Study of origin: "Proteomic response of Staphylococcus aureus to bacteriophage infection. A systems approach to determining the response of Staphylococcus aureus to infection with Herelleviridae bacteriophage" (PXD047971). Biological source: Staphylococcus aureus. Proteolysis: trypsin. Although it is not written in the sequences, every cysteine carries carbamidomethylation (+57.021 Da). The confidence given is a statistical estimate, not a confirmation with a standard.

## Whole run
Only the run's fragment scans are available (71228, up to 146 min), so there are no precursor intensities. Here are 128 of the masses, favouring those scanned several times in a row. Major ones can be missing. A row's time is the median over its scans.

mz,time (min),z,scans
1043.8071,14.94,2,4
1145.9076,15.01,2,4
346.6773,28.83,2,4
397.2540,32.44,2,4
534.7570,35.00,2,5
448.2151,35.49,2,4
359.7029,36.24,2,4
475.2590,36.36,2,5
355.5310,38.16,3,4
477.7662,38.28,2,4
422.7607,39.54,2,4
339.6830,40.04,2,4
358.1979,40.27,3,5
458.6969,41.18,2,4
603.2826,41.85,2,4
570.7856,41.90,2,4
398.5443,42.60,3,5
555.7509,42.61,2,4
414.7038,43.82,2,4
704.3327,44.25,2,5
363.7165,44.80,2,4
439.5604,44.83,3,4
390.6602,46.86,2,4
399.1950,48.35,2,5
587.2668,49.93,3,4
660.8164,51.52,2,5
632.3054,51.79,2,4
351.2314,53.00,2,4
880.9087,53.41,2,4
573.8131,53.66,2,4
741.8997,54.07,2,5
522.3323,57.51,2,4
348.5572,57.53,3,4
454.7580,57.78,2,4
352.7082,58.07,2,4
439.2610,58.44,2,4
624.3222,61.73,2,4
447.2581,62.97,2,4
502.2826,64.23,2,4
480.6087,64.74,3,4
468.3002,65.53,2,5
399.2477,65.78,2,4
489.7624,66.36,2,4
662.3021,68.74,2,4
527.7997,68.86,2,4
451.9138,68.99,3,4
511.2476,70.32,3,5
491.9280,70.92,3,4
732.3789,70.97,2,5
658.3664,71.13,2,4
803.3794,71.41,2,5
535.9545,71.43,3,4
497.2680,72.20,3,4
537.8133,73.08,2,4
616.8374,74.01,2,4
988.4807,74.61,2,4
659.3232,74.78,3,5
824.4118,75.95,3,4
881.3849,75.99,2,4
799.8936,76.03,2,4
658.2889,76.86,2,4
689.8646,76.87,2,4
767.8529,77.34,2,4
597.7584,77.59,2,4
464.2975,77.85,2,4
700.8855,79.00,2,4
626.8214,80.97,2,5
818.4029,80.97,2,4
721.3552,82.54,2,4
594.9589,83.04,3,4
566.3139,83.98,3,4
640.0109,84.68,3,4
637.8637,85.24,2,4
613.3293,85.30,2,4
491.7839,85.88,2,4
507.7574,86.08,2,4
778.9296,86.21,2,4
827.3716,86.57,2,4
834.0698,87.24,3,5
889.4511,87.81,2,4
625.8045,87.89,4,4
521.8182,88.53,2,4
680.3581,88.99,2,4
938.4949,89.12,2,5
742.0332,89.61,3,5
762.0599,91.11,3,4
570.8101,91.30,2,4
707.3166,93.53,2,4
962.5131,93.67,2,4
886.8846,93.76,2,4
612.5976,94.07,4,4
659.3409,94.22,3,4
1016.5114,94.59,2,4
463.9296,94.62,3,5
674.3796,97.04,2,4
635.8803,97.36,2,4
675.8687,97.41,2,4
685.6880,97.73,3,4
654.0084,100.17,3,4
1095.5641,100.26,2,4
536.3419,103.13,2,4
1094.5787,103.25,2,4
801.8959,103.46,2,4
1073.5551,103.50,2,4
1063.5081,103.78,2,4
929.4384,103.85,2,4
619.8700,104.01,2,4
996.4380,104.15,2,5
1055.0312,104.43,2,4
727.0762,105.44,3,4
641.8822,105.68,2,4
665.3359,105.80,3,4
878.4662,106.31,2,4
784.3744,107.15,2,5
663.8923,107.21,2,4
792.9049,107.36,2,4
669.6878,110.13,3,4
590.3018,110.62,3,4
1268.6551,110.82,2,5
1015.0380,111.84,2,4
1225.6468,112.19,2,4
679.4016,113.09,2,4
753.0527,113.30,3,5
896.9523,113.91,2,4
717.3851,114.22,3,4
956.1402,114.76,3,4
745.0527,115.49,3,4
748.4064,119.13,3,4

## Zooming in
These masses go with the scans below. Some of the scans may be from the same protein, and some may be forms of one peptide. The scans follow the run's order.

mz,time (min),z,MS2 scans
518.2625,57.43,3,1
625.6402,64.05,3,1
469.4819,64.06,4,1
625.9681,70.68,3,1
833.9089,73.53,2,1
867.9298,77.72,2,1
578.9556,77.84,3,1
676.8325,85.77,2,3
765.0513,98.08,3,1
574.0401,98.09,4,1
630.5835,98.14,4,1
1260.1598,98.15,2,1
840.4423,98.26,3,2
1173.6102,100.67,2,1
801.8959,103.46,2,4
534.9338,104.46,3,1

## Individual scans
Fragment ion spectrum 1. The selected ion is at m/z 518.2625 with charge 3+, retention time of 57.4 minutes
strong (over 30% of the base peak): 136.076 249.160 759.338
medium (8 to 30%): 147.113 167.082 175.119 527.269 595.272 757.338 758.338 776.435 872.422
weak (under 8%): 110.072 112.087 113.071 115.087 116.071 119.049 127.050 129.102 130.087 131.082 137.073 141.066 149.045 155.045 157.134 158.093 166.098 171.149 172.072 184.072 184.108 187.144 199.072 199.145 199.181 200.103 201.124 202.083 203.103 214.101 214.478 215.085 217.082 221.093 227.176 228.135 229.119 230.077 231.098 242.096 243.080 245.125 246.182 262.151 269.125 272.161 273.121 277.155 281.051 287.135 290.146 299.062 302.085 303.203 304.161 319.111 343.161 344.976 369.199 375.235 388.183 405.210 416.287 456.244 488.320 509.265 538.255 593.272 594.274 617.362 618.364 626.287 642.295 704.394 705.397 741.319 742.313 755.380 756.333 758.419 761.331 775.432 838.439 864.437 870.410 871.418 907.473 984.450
Peptide call: IINDINDIDGTGHR - 90%
Identified fragments:
- 175.119: y1
- 369.199: y3
- 527.269: y5
- 642.295: y6
- 755.380: y7
- 870.410: y8
- 984.450: y9
- 227.176: b2
- 456.244: b4
- 158.093: y1-17
- 199.181: a2
- 110.072: imm(H)
- 112.087: imm(R-17)

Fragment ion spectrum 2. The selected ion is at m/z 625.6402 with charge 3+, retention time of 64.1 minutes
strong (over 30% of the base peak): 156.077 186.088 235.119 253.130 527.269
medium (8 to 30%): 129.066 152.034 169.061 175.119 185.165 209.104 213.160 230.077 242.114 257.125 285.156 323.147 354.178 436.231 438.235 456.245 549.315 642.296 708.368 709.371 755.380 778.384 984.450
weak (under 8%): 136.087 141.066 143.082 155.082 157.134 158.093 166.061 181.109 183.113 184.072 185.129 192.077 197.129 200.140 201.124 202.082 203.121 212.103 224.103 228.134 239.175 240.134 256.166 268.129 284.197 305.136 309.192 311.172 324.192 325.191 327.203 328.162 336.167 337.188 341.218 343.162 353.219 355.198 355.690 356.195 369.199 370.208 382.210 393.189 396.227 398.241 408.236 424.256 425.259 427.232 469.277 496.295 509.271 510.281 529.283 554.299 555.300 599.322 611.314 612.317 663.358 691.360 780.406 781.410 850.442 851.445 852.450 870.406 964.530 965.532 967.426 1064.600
Compared with scan 1, this peptide measures about 322.13 Da heavier. Recurring here: scan 1's y1, y3, y5, y6, y7, y8 and y9. Moved by the same mass: scan 1's b2 to 549.315 (b5 here), b4 to 778.384 (b7 here).
Peptide call: AHNIINDINDIDGTGHR - 99%
Identified fragments:
- 175.119: y1
- 369.199: y3
- 527.269: y5
- 642.296: y6
- 755.380: y7
- 870.406: y8
- 984.450: y9
- 209.104: b2
- 323.147: b3
- 436.231: b4
- 549.315: b5
- 663.358: b6
- 778.384: b7
- 158.093: y1-17
- 967.426: y9-17
- 305.136: b3-18
- 181.109: a2
- 408.236: a4
- 341.218: NII internal
- 343.162: IND internal
- 456.245: IIND internal

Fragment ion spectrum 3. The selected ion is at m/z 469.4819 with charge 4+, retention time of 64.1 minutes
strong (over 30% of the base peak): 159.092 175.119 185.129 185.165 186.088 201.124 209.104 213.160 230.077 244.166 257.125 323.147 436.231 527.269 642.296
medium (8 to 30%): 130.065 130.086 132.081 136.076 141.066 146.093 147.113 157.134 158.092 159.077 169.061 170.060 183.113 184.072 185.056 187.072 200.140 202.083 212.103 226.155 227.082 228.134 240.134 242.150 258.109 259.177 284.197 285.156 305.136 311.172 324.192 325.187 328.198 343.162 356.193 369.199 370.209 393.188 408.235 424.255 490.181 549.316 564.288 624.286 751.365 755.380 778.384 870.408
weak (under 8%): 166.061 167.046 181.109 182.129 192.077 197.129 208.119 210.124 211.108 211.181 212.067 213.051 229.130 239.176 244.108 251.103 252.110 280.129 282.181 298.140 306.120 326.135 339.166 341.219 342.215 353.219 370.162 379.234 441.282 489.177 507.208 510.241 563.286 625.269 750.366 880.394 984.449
Same neutral mass as scan 2, in a different charge state and at about the same time. Recurring here: scan 2's b7, y1, y3, y5, y6, y7, y8 and y9.
Peptide call: AHNIINDINDIDGTGHR - 99%
Identified fragments:
- 175.119: y1
- 369.199: y3
- 527.269: y5
- 642.296: y6
- 755.380: y7
- 870.408: y8
- 984.449: y9
- 209.104: b2
- 323.147: b3
- 436.231: b4
- 549.316: b5
- 778.384: b7
- 158.092: y1-17
- 510.241: y5-17
- 624.286: y6-18
- 625.269: y6-17
- 305.136: b3-18
- 306.120: b3-17
- 181.109: a2
- 408.235: a4
- 341.219: NII internal
- 343.162: IND internal

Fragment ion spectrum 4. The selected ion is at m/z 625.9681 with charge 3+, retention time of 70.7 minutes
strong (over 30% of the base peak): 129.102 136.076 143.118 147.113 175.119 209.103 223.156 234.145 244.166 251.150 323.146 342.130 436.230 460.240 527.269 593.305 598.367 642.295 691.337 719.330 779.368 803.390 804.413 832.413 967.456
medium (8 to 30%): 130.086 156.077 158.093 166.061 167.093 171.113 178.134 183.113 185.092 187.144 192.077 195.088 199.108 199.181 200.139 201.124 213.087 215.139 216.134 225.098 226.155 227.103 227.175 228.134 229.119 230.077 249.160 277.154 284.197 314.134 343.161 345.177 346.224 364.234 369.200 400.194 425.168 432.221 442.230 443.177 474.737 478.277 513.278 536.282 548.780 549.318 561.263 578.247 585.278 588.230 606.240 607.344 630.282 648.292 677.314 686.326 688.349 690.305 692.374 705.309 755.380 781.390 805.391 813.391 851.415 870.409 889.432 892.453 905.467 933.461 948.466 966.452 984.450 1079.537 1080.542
Against scan 2, this peptide measures about 0.98 Da heavier. Recurring here: scan 2's b5, y1, y3, y5, y6, y7, y8 and y9. Shifted by that mass: scan 2's b7 to 779.368.
Peptide call: AHNIIN(deam)DINDIDGTGHR - 95%
Identified fragments:
- 175.119: y1
- 369.200: y3
- 527.269: y5
- 642.295: y6
- 755.380: y7
- 870.409: y8
- 984.450: y9
- 209.103: b2
- 323.146: b3
- 436.230: b4
- 549.318: b5
- 779.368: b7
- 892.453: b8
- 561.263: b10^2
- 158.093: y1-17

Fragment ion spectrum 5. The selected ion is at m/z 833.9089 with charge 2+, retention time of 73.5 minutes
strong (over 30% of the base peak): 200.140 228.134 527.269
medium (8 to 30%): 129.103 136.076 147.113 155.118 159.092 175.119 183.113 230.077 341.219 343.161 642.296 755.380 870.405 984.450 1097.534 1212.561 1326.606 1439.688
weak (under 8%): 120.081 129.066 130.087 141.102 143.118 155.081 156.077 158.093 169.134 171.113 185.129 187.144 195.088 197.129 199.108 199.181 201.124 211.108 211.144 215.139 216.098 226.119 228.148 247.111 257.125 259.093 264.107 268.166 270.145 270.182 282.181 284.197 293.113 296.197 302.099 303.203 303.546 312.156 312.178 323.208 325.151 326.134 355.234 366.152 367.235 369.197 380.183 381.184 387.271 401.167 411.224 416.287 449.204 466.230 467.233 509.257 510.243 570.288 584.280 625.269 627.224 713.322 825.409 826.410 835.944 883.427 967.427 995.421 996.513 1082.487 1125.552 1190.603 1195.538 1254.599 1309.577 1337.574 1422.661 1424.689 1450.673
Relative to scan 1, the neutral mass is about 114.04 Da heavier. Recurring here: scan 1's y1, y3, y5, y6, y7, y8 and y9. Shifted by that mass: scan 1's b2 to 341.219 (b3 here), b4 to 570.288 (b5 here).
Peptide call: NIINDINDIDGTGHR - 99%
Identified fragments:
- 175.119: y1
- 312.178: y2
- 369.197: y3
- 527.269: y5
- 642.296: y6
- 755.380: y7
- 870.405: y8
- 984.450: y9
- 1097.534: y10
- 1212.561: y11
- 1326.606: y12
- 1439.688: y13
- 228.134: b2
- 341.219: b3
- 570.288: b5
- 158.093: y1-17
- 509.257: y5-18
- 510.243: y5-17
- 625.269: y6-17
- 967.427: y9-17
- 1195.538: y11-17
- 1309.577: y12-17
- 1422.661: y13-17
- 211.108: b2-17
- 323.208: b3-18
- 200.140: a2
- 195.088: GH internal
- 216.098: GTG internal
- 230.077: ND internal
- 343.161: IND internal
- 401.167: DIDG internal

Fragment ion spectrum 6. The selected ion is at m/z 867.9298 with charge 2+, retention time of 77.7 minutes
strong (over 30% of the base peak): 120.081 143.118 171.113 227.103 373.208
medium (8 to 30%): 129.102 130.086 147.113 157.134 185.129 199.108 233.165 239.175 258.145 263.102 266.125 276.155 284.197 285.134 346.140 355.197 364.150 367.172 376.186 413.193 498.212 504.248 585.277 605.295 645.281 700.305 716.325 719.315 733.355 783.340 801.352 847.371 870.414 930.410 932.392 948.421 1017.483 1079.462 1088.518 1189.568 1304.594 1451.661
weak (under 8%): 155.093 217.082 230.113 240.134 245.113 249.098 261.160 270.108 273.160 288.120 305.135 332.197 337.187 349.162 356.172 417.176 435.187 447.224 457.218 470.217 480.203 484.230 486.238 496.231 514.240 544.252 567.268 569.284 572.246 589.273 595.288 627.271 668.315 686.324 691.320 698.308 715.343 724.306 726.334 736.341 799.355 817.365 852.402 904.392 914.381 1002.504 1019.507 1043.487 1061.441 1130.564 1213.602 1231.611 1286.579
Peptide call: VAIFDTAFHQTMPEK - 99%
Identified fragments:
- 147.113: y1
- 276.155: y2
- 373.208: y3
- 504.248: y4
- 605.295: y5
- 733.355: y6
- 870.414: y7
- 1017.483: y8
- 1088.518: y9
- 1189.568: y10
- 595.288: y10^2
- 1304.594: y11
- 1451.661: y12
- 726.334: y12^2
- 171.113: b2
- 284.197: b3
- 1002.504: b9
- 1130.564: b10
- 1231.611: b11
- 129.102: y1-18
- 130.086: y1-17
- 258.145: y2-18
- 355.197: y3-18
- 486.238: y4-18
- 715.343: y6-18
- 716.325: y6-17
- 852.402: y7-18
- 1286.579: y11-18
- 1213.602: b11-18
- 143.118: a2
- 157.134: AI-28 internal
- 185.129: AI internal
- 199.108: PE-28 internal
- 217.082: DT internal
- 227.103: PE internal
- 230.113: QT internal
- 233.165: IF-28 internal
- 261.160: IF internal
- 263.102: FD internal
- 266.125: HQ internal
- 270.108: DTA-18 internal
- 285.134: FH internal
- 288.120: DTA internal
- 332.197: AIF internal
- 346.140: FDT-18 internal
- 349.162: HQT-18 internal
- 356.172: AFH internal
- 364.150: FDT internal
- 367.172: HQT internal
- 376.186: IFD internal
- 413.193: FHQ internal
- 435.187: FDTA internal
- 447.224: AIFD internal
- 457.218: TAFH internal
- 484.230: AFHQ internal
- 498.212: HQTM internal
- 514.240: FHQT internal
- 120.081: imm(F)

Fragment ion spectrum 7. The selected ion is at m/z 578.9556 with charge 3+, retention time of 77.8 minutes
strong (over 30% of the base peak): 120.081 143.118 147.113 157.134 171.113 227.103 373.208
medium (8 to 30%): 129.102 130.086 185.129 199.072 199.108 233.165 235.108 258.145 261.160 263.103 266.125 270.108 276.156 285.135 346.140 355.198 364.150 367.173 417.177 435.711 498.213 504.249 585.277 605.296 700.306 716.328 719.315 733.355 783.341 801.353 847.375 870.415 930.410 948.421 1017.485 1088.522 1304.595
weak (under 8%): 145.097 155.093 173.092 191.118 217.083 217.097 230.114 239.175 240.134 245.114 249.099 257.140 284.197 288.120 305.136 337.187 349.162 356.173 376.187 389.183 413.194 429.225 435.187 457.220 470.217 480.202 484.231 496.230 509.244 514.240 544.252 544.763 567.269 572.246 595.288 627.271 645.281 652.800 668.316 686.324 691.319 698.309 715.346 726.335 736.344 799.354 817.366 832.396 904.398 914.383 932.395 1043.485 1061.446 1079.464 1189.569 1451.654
The same neutral mass as scan 6, in a different charge state and at about the same time. The peaks in common include scan 6's y7, y8, y9, y10, y10^2, y11, y12 and y12^2.
Peptide call: VAIFDTAFHQTMPEK - 99%
Identified fragments:
- 147.113: y1
- 276.156: y2
- 373.208: y3
- 504.249: y4
- 605.296: y5
- 733.355: y6
- 870.415: y7
- 435.711: y7^2
- 1017.485: y8
- 509.244: y8^2
- 1088.522: y9
- 544.763: y9^2
- 1189.569: y10
- 595.288: y10^2
- 1304.595: y11
- 652.800: y11^2
- 1451.654: y12
- 726.335: y12^2
- 171.113: b2
- 284.197: b3
- 129.102: y1-18
- 130.086: y1-17
- 258.145: y2-18
- 355.198: y3-18
- 715.346: y6-18
- 716.328: y6-17
- 143.118: a2
- 145.097: TA-28 internal
- 157.134: AI-28 internal
- 173.092: TA internal
- 185.129: AI internal
- 199.072: DT-18 internal
- 199.108: PE-28 internal
- 217.083: DT internal
- 227.103: PE internal
- 230.114: QT internal
- 233.165: IF-28 internal
- 235.108: FD-28 internal
- 257.140: FH-28 internal
- 261.160: IF internal
- 263.103: FD internal
- 266.125: HQ internal
- 270.108: DTA-18 internal
- 285.135: FH internal
- 288.120: DTA internal
- 346.140: FDT-18 internal
- 349.162: HQT-18 internal
- 356.173: AFH internal
- 364.150: FDT internal
- 367.173: HQT internal
- 376.187: IFD internal
- 413.194: FHQ internal
- 435.187: FDTA internal
- 457.220: TAFH internal
- 484.231: AFHQ internal
- 498.213: HQTM internal
- 514.240: FHQT internal
- 120.081: imm(F)

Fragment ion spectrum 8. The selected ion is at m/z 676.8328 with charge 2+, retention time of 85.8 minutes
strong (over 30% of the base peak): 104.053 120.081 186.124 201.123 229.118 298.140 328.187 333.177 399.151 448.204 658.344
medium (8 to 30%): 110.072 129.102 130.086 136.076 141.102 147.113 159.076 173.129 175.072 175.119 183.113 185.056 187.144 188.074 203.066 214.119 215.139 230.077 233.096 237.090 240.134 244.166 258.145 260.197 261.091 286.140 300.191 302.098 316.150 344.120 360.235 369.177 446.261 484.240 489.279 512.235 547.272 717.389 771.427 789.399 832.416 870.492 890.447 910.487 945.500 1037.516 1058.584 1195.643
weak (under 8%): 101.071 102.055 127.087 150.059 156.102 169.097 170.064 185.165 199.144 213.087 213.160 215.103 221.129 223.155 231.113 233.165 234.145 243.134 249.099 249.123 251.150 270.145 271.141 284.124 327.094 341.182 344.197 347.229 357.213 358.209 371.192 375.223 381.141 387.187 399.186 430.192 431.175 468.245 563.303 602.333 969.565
Peptide call: DSIFTIEVDGEK - 99%
Identified fragments:
- 147.113: y1
- 333.177: y3
- 448.204: y4
- 547.272: y5
- 789.399: y7
- 890.447: y8
- 1037.516: y9
- 203.066: b2
- 316.150: b3
- 129.102: y1-18
- 130.086: y1-17
- 258.145: y2-18
- 430.192: y4-18
- 431.175: y4-17
- 185.056: b2-18
- 298.140: b3-18
- 175.072: a2
- 302.098: DGE internal
- 102.055: imm(E)
- 120.081: imm(F)

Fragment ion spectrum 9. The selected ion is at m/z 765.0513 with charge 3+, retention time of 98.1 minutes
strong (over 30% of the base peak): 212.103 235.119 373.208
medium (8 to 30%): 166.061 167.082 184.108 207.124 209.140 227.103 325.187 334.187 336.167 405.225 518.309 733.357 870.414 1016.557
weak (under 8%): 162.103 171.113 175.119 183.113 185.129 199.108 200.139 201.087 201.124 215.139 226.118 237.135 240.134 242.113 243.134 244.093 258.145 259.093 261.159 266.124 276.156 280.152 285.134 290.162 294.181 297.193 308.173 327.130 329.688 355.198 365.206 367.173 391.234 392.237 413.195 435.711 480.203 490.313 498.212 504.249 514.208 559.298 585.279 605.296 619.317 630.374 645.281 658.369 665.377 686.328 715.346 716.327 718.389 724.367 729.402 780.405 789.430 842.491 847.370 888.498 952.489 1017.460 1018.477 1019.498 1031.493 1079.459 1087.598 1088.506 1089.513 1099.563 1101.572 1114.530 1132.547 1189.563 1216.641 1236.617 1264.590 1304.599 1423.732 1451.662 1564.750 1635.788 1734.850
Compared with scan 6, this peptide measures about 558.29 Da heavier. The peaks in common include that scan's y3, y4, y5, y6, y7, y10, y11 and y12. Shifted by that mass: scan 6's b2 to 729.402 (b7 here), b3 to 842.491 (b8 here).
Peptide call: PNIPHVAIFDTAFHQTMPEK - 99%
Identified fragments:
- 276.156: y2
- 373.208: y3
- 504.249: y4
- 605.296: y5
- 733.357: y6
- 870.414: y7
- 435.711: y7^2
- 1189.563: y10
- 1304.599: y11
- 1451.662: y12
- 1564.750: y13
- 1635.788: y14
- 1734.850: y15
- 212.103: b2
- 325.187: b3
- 559.298: b5
- 280.152: b5^2
- 658.369: b6
- 329.688: b6^2
- 729.402: b7
- 365.206: b7^2
- 842.491: b8
- 1423.732: b13
- 258.145: y2-18
- 355.198: y3-18
- 715.346: y6-18
- 716.327: y6-17
- 184.108: a2
- 297.193: a3
- 630.374: a6
- 171.113: VA internal
- 185.129: AI internal
- 199.108: PE-28 internal
- 207.124: PH-28 internal
- 209.140: HV-28 internal
- 227.103: PE internal
- 235.119: PH internal
- 237.135: HV internal
- 261.159: IF internal
- 266.124: HQ internal
- 285.134: FH internal
- 308.173: HVA internal
- 334.187: PHV internal
- 367.173: HQT internal
- 405.225: PHVA internal
- 413.195: FHQ internal
- 498.212: HQTM internal
- 518.309: PHVAI internal
- 665.377: PHVAIF internal

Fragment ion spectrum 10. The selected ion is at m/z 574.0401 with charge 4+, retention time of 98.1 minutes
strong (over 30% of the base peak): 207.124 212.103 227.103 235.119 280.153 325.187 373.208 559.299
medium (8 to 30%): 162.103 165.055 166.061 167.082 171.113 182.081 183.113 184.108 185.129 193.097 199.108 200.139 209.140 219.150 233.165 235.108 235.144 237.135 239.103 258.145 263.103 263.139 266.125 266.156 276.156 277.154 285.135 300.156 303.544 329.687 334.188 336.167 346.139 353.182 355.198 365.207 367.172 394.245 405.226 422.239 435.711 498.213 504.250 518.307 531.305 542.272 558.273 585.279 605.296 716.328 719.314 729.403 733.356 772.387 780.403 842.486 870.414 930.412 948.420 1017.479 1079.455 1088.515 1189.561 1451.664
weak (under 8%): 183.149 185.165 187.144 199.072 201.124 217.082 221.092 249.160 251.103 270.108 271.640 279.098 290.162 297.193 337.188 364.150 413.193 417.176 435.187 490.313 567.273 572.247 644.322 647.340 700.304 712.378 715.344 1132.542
The same neutral mass as scan 9, at another charge and at about the same time. The peaks in common include scan 9's y3, y4, y5, y6, y7, y7^2, y10 and y12.
Peptide call: PNIPHVAIFDTAFHQTMPEK - 99%
Identified fragments:
- 276.156: y2
- 373.208: y3
- 504.250: y4
- 605.296: y5
- 733.356: y6
- 870.414: y7
- 435.711: y7^2
- 1017.479: y8
- 1088.515: y9
- 1189.561: y10
- 1451.664: y12
- 212.103: b2
- 325.187: b3
- 422.239: b4
- 559.299: b5
- 280.153: b5^2
- 329.687: b6^2
- 729.403: b7
- 365.207: b7^2
- 842.486: b8
- 712.378: b13^2
- 258.145: y2-18
- 355.198: y3-18
- 715.344: y6-18
- 716.328: y6-17
- 542.272: b5-17
- 271.640: b5-17^2
- 772.387: b14-17^2
- 184.108: a2
- 297.193: a3
- 394.245: a4
- 531.305: a5
- 171.113: VA internal
- 185.129: AI internal
- 199.072: DT-18 internal
- 199.108: PE-28 internal
- 207.124: PH-28 internal
- 209.140: HV-28 internal
- 217.082: DT internal
- 227.103: PE internal
- 235.108: FD-28 internal
- 235.119: PH internal
- 237.135: HV internal
- 263.103: FD internal
- 266.125: HQ internal
- 285.135: FH internal
- 334.188: PHV internal
- 346.139: FDT-18 internal
- 364.150: FDT internal
- 367.172: HQT internal
- 405.226: PHVA internal
- 413.193: FHQ internal
- 435.187: FDTA internal
- 498.213: HQTM internal
- 518.307: PHVAI internal

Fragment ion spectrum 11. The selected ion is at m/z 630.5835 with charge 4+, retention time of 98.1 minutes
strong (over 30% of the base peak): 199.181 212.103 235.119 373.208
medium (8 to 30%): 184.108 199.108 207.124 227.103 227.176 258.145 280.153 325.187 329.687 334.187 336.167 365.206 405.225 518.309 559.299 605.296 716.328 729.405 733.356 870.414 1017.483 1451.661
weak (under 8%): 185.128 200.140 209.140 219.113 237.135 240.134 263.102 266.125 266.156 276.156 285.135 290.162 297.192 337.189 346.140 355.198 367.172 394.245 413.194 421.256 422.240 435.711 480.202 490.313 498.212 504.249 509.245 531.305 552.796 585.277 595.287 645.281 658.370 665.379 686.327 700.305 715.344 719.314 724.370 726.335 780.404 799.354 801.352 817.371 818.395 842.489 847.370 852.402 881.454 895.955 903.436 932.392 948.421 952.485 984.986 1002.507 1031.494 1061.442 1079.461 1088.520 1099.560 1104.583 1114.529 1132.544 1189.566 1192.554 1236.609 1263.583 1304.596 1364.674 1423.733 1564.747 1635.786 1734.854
Against scan 9, this peptide measures about 226.17 Da heavier. Shared peaks include scan 9's y7, y7^2, y10, y11, y12, y13, y14 and y15.
Peptide call: LLPNIPHVAIFDTAFHQTMPEK - 99%
Identified fragments:
- 276.156: y2
- 373.208: y3
- 504.249: y4
- 605.296: y5
- 733.356: y6
- 870.414: y7
- 435.711: y7^2
- 1017.483: y8
- 509.245: y8^2
- 1088.520: y9
- 1189.566: y10
- 595.287: y10^2
- 1304.596: y11
- 1451.661: y12
- 726.335: y12^2
- 1564.747: y13
- 1635.786: y14
- 818.395: y14^2
- 1734.854: y15
- 984.986: y17^2
- 227.176: b2
- 258.145: y2-18
- 355.198: y3-18
- 715.344: y6-18
- 716.328: y6-17
- 852.402: y7-18
- 199.181: a2
- 325.187: LPN internal
- 334.187: PHV internal
- 367.172: HQT internal
- 405.225: PHVA internal
- 413.194: FHQ internal
- 421.256: HVAI internal
- 422.240: PNIP internal
- 498.212: HQTM internal
- 518.309: PHVAI internal
- 559.299: PNIPH internal
- 658.370: PNIPHV internal
- 665.379: PHVAIF internal

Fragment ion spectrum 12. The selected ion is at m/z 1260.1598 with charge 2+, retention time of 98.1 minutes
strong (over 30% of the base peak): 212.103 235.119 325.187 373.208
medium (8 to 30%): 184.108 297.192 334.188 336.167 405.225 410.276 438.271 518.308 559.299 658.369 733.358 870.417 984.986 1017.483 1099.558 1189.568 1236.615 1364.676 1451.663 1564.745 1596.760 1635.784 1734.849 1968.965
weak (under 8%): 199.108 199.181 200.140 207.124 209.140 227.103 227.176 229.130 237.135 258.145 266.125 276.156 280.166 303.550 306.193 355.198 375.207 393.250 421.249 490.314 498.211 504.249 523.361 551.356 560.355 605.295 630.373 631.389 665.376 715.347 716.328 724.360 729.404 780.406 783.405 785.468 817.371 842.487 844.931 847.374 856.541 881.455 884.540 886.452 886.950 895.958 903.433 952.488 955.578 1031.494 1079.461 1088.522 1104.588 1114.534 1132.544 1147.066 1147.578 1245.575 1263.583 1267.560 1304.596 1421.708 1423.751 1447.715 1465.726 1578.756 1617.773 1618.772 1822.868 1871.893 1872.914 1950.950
The same neutral mass as scan 11, in a different charge state and at about the same time. Shared peaks include scan 11's y9, y10, y11, y12, y13, y14, y15 and y17^2.
Peptide call: LLPNIPHVAIFDTAFHQTMPEK - 99%
Identified fragments:
- 276.156: y2
- 373.208: y3
- 504.249: y4
- 605.295: y5
- 733.358: y6
- 870.417: y7
- 1017.483: y8
- 1088.522: y9
- 1189.568: y10
- 1304.596: y11
- 1451.663: y12
- 1564.745: y13
- 1635.784: y14
- 1734.849: y15
- 1968.965: y17
- 984.986: y17^2
- 1147.066: y20^2
- 227.176: b2
- 438.271: b4
- 551.356: b5
- 785.468: b7
- 884.540: b8
- 955.578: b9
- 258.145: y2-18
- 355.198: y3-18
- 715.347: y6-18
- 716.328: y6-17
- 1617.773: y14-18
- 1618.772: y14-17
- 1950.950: y17-18
- 421.249: b4-17
- 199.181: a2
- 410.276: a4
- 523.361: a5
- 856.541: a8
- 325.187: LPN internal
- 334.188: PHV internal
- 405.225: PHVA internal
- 498.211: HQTM internal
- 518.308: PHVAI internal
- 559.299: PNIPH internal
- 658.369: PNIPHV internal
- 665.376: PHVAIF internal

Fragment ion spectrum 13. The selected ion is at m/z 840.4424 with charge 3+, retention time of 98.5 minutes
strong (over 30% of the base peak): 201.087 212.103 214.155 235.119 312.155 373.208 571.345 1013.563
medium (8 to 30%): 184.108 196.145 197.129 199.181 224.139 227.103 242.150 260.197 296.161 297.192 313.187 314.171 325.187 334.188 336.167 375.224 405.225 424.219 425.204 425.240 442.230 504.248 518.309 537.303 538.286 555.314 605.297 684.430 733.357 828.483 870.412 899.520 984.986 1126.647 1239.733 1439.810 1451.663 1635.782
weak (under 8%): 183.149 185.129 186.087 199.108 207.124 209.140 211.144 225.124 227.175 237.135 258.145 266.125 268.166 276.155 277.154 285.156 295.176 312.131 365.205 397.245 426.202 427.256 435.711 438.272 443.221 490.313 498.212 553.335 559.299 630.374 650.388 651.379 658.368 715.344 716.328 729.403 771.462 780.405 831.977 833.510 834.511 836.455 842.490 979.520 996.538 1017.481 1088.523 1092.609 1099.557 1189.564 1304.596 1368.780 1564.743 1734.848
Same neutral mass as scan 12, at another charge and at about the same time. Shared peaks include scan 12's y9, y10, y11, y12, y13, y14, y15 and y17^2.
Peptide call: LLPNIPHVAIFDTAFHQTMPEK - 99%
Identified fragments:
- 276.155: y2
- 373.208: y3
- 504.248: y4
- 605.297: y5
- 733.357: y6
- 870.412: y7
- 435.711: y7^2
- 1017.481: y8
- 1088.523: y9
- 1189.564: y10
- 1304.596: y11
- 1451.663: y12
- 1564.743: y13
- 1635.782: y14
- 1734.848: y15
- 984.986: y17^2
- 227.175: b2
- 438.272: b4
- 258.145: y2-18
- 715.344: y6-18
- 716.328: y6-17
- 199.181: a2
Probable second peptide in the scan: QIAELLNAGSLPVDLK [z=2] - b2 242.150, y2 260.197, b3 313.187, y3 375.224, b4 442.230, b5 555.314, y5 571.345, y6 684.430, y7 771.462, y8 828.483, y9 899.520, y10 1013.563, y11 1126.647, y12 1239.733, y13 1368.780, y14 1439.810

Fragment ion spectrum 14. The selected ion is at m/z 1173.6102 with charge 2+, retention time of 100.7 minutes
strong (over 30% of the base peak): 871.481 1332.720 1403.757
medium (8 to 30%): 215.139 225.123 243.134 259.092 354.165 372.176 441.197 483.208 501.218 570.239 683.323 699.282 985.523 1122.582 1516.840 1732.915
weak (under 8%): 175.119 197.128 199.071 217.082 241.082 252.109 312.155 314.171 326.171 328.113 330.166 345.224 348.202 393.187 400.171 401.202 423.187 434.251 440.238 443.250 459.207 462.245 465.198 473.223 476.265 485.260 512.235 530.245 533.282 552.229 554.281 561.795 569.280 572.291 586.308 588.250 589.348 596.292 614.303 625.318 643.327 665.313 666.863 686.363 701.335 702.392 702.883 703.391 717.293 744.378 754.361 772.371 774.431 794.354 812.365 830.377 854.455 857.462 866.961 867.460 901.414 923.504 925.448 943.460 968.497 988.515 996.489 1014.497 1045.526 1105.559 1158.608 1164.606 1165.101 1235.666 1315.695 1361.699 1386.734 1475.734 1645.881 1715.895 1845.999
Peptide call: EIEELSELAPLHNPANLMGIR - 99%
Identified fragments:
- 175.119: y1
- 345.224: y3
- 476.265: y4
- 589.348: y5
- 703.391: y6
- 774.431: y7
- 871.481: y8
- 985.523: y9
- 1122.582: y10
- 561.795: y10^2
- 1235.666: y11
- 1332.720: y12
- 666.863: y12^2
- 1403.757: y13
- 1516.840: y14
- 1645.881: y15
- 1732.915: y16
- 866.961: y16^2
- 1845.999: y17
- 923.504: y17^2
- 243.134: b2
- 372.176: b3
- 501.218: b4
- 614.303: b5
- 701.335: b6
- 830.377: b7
- 943.460: b8
- 1014.497: b9
- 1361.699: b12
- 1475.734: b13
- 686.363: y6-17
- 854.455: y8-17
- 968.497: y9-17
- 1105.559: y10-17
- 1315.695: y12-17
- 1386.734: y13-17
- 1715.895: y16-17
- 225.123: b2-18
- 354.165: b3-18
- 483.208: b4-18
- 596.292: b5-18
- 683.323: b6-18
- 812.365: b7-18
- 925.448: b8-18
- 996.489: b9-18
- 215.139: a2
- 473.223: a4
- 586.308: a5
- 1164.606: p-18^2
- 1165.101: p-17^2
- 199.071: SE-18 internal
- 217.082: SE internal
- 241.082: EE-18 internal
- 252.109: HN internal
- 259.092: EE internal
- 312.155: ELS-18 internal
- 314.171: ELA internal
- 330.166: ELS internal
- 348.202: PLH internal
- 401.202: SELA internal
- 443.250: LSEL internal
- 459.207: EELS internal
- 462.245: PLHN internal
- 485.260: IEEL internal
- 867.460: y16^2+i

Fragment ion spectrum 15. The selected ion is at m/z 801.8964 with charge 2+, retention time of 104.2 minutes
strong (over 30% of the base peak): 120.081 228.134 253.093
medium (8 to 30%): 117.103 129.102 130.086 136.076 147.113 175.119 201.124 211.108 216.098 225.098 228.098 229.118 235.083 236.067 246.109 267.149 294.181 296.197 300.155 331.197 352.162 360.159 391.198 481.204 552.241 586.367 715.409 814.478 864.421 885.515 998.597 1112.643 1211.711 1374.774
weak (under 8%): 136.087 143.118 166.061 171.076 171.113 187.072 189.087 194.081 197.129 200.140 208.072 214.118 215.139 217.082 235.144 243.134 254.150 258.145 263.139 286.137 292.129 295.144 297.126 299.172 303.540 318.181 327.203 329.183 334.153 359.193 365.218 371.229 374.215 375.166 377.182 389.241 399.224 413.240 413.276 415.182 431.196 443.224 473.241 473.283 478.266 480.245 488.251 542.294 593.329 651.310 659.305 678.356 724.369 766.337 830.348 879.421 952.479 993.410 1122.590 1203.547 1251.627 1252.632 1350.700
Peptide call: DHVEAVDIMLDAFK - 99%
Identified fragments:
- 147.113: y1
- 294.181: y2
- 365.218: y3
- 480.245: y4
- 593.329: y5
- 724.369: y6
- 952.479: y8
- 1122.590: y10
- 1251.627: y11
- 1350.700: y12
- 253.093: b2
- 352.162: b3
- 481.204: b4
- 552.241: b5
- 651.310: b6
- 766.337: b7
- 879.421: b8
- 129.102: y1-18
- 130.086: y1-17
- 235.083: b2-18
- 334.153: b3-18
- 225.098: a2
- 300.155: VEA internal
- 360.159: DIM internal
- 399.224: VEAV internal
- 415.182: EAVD internal
- 431.196: MLDA internal
- 473.241: DIML internal
- 120.081: imm(F)
- 1252.632: y11+i

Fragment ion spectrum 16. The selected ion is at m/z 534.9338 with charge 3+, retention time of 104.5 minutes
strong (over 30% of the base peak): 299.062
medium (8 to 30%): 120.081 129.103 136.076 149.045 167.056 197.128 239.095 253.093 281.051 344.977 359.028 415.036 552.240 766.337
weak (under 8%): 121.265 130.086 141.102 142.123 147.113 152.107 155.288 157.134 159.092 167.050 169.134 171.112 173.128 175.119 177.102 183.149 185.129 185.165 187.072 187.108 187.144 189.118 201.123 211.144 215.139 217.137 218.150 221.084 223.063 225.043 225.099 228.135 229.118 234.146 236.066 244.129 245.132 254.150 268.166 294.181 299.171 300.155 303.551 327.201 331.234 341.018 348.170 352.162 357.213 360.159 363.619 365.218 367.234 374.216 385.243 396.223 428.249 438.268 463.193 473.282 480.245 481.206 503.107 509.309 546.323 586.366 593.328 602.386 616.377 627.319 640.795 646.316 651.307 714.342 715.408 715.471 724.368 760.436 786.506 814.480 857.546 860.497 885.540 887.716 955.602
Same neutral mass as scan 15, in a different charge state and at about the same time. The peaks in common include scan 15's b6, b7, y1, y2, y3, y4, y5 and y6.
Peptide call: DHVEAVDIMLDAFK - 99%
Identified fragments:
- 147.113: y1
- 294.181: y2
- 365.218: y3
- 480.245: y4
- 593.328: y5
- 724.368: y6
- 253.093: b2
- 352.162: b3
- 481.206: b4
- 552.240: b5
- 651.307: b6
- 766.337: b7
- 129.103: y1-18
- 130.086: y1-17
- 463.193: b4-18
- 225.099: a2
- 120.081: imm(F)

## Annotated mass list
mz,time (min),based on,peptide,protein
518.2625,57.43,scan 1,IINDINDIDGTGHR,ackA
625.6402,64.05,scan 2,AHNIINDINDIDGTGHR,ackA
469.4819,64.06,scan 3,AHNIINDINDIDGTGHR,ackA
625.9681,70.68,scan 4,AHNIIN(deam)DINDIDGTGHR,ackA
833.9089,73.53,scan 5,NIINDINDIDGTGHR,ackA
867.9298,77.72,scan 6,VAIFDTAFHQTMPEK,ackA
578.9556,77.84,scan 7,VAIFDTAFHQTMPEK,ackA
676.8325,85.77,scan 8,DSIFTIEVDGEK,ackA (or a close relative)
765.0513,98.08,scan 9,PNIPHVAIFDTAFHQTMPEK,ackA
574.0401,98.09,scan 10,PNIPHVAIFDTAFHQTMPEK,ackA
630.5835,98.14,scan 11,LLPNIPHVAIFDTAFHQTMPEK,ackA
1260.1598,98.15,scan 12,LLPNIPHVAIFDTAFHQTMPEK,ackA
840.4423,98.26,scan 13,LLPNIPHVAIFDTAFHQTMPEK,ackA
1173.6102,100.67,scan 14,EIEELSELAPLHNPANLMGIR,ackA
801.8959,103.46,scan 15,DHVEAVDIMLDAFK,ackA
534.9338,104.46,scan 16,DHVEAVDIMLDAFK,ackA

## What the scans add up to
- Scans 1, 2, 3, 4, 5, 6, 7, 8, 9, 10, 11, 12, 13, 14, 15 and 16: 9 peptides of Acetate kinase (ackA, Q99TF2). These scans cover residues 40-51, 60-90, 111-131 and 136-157 of its 400 residues. 1 of the peptides could also come from a close relative.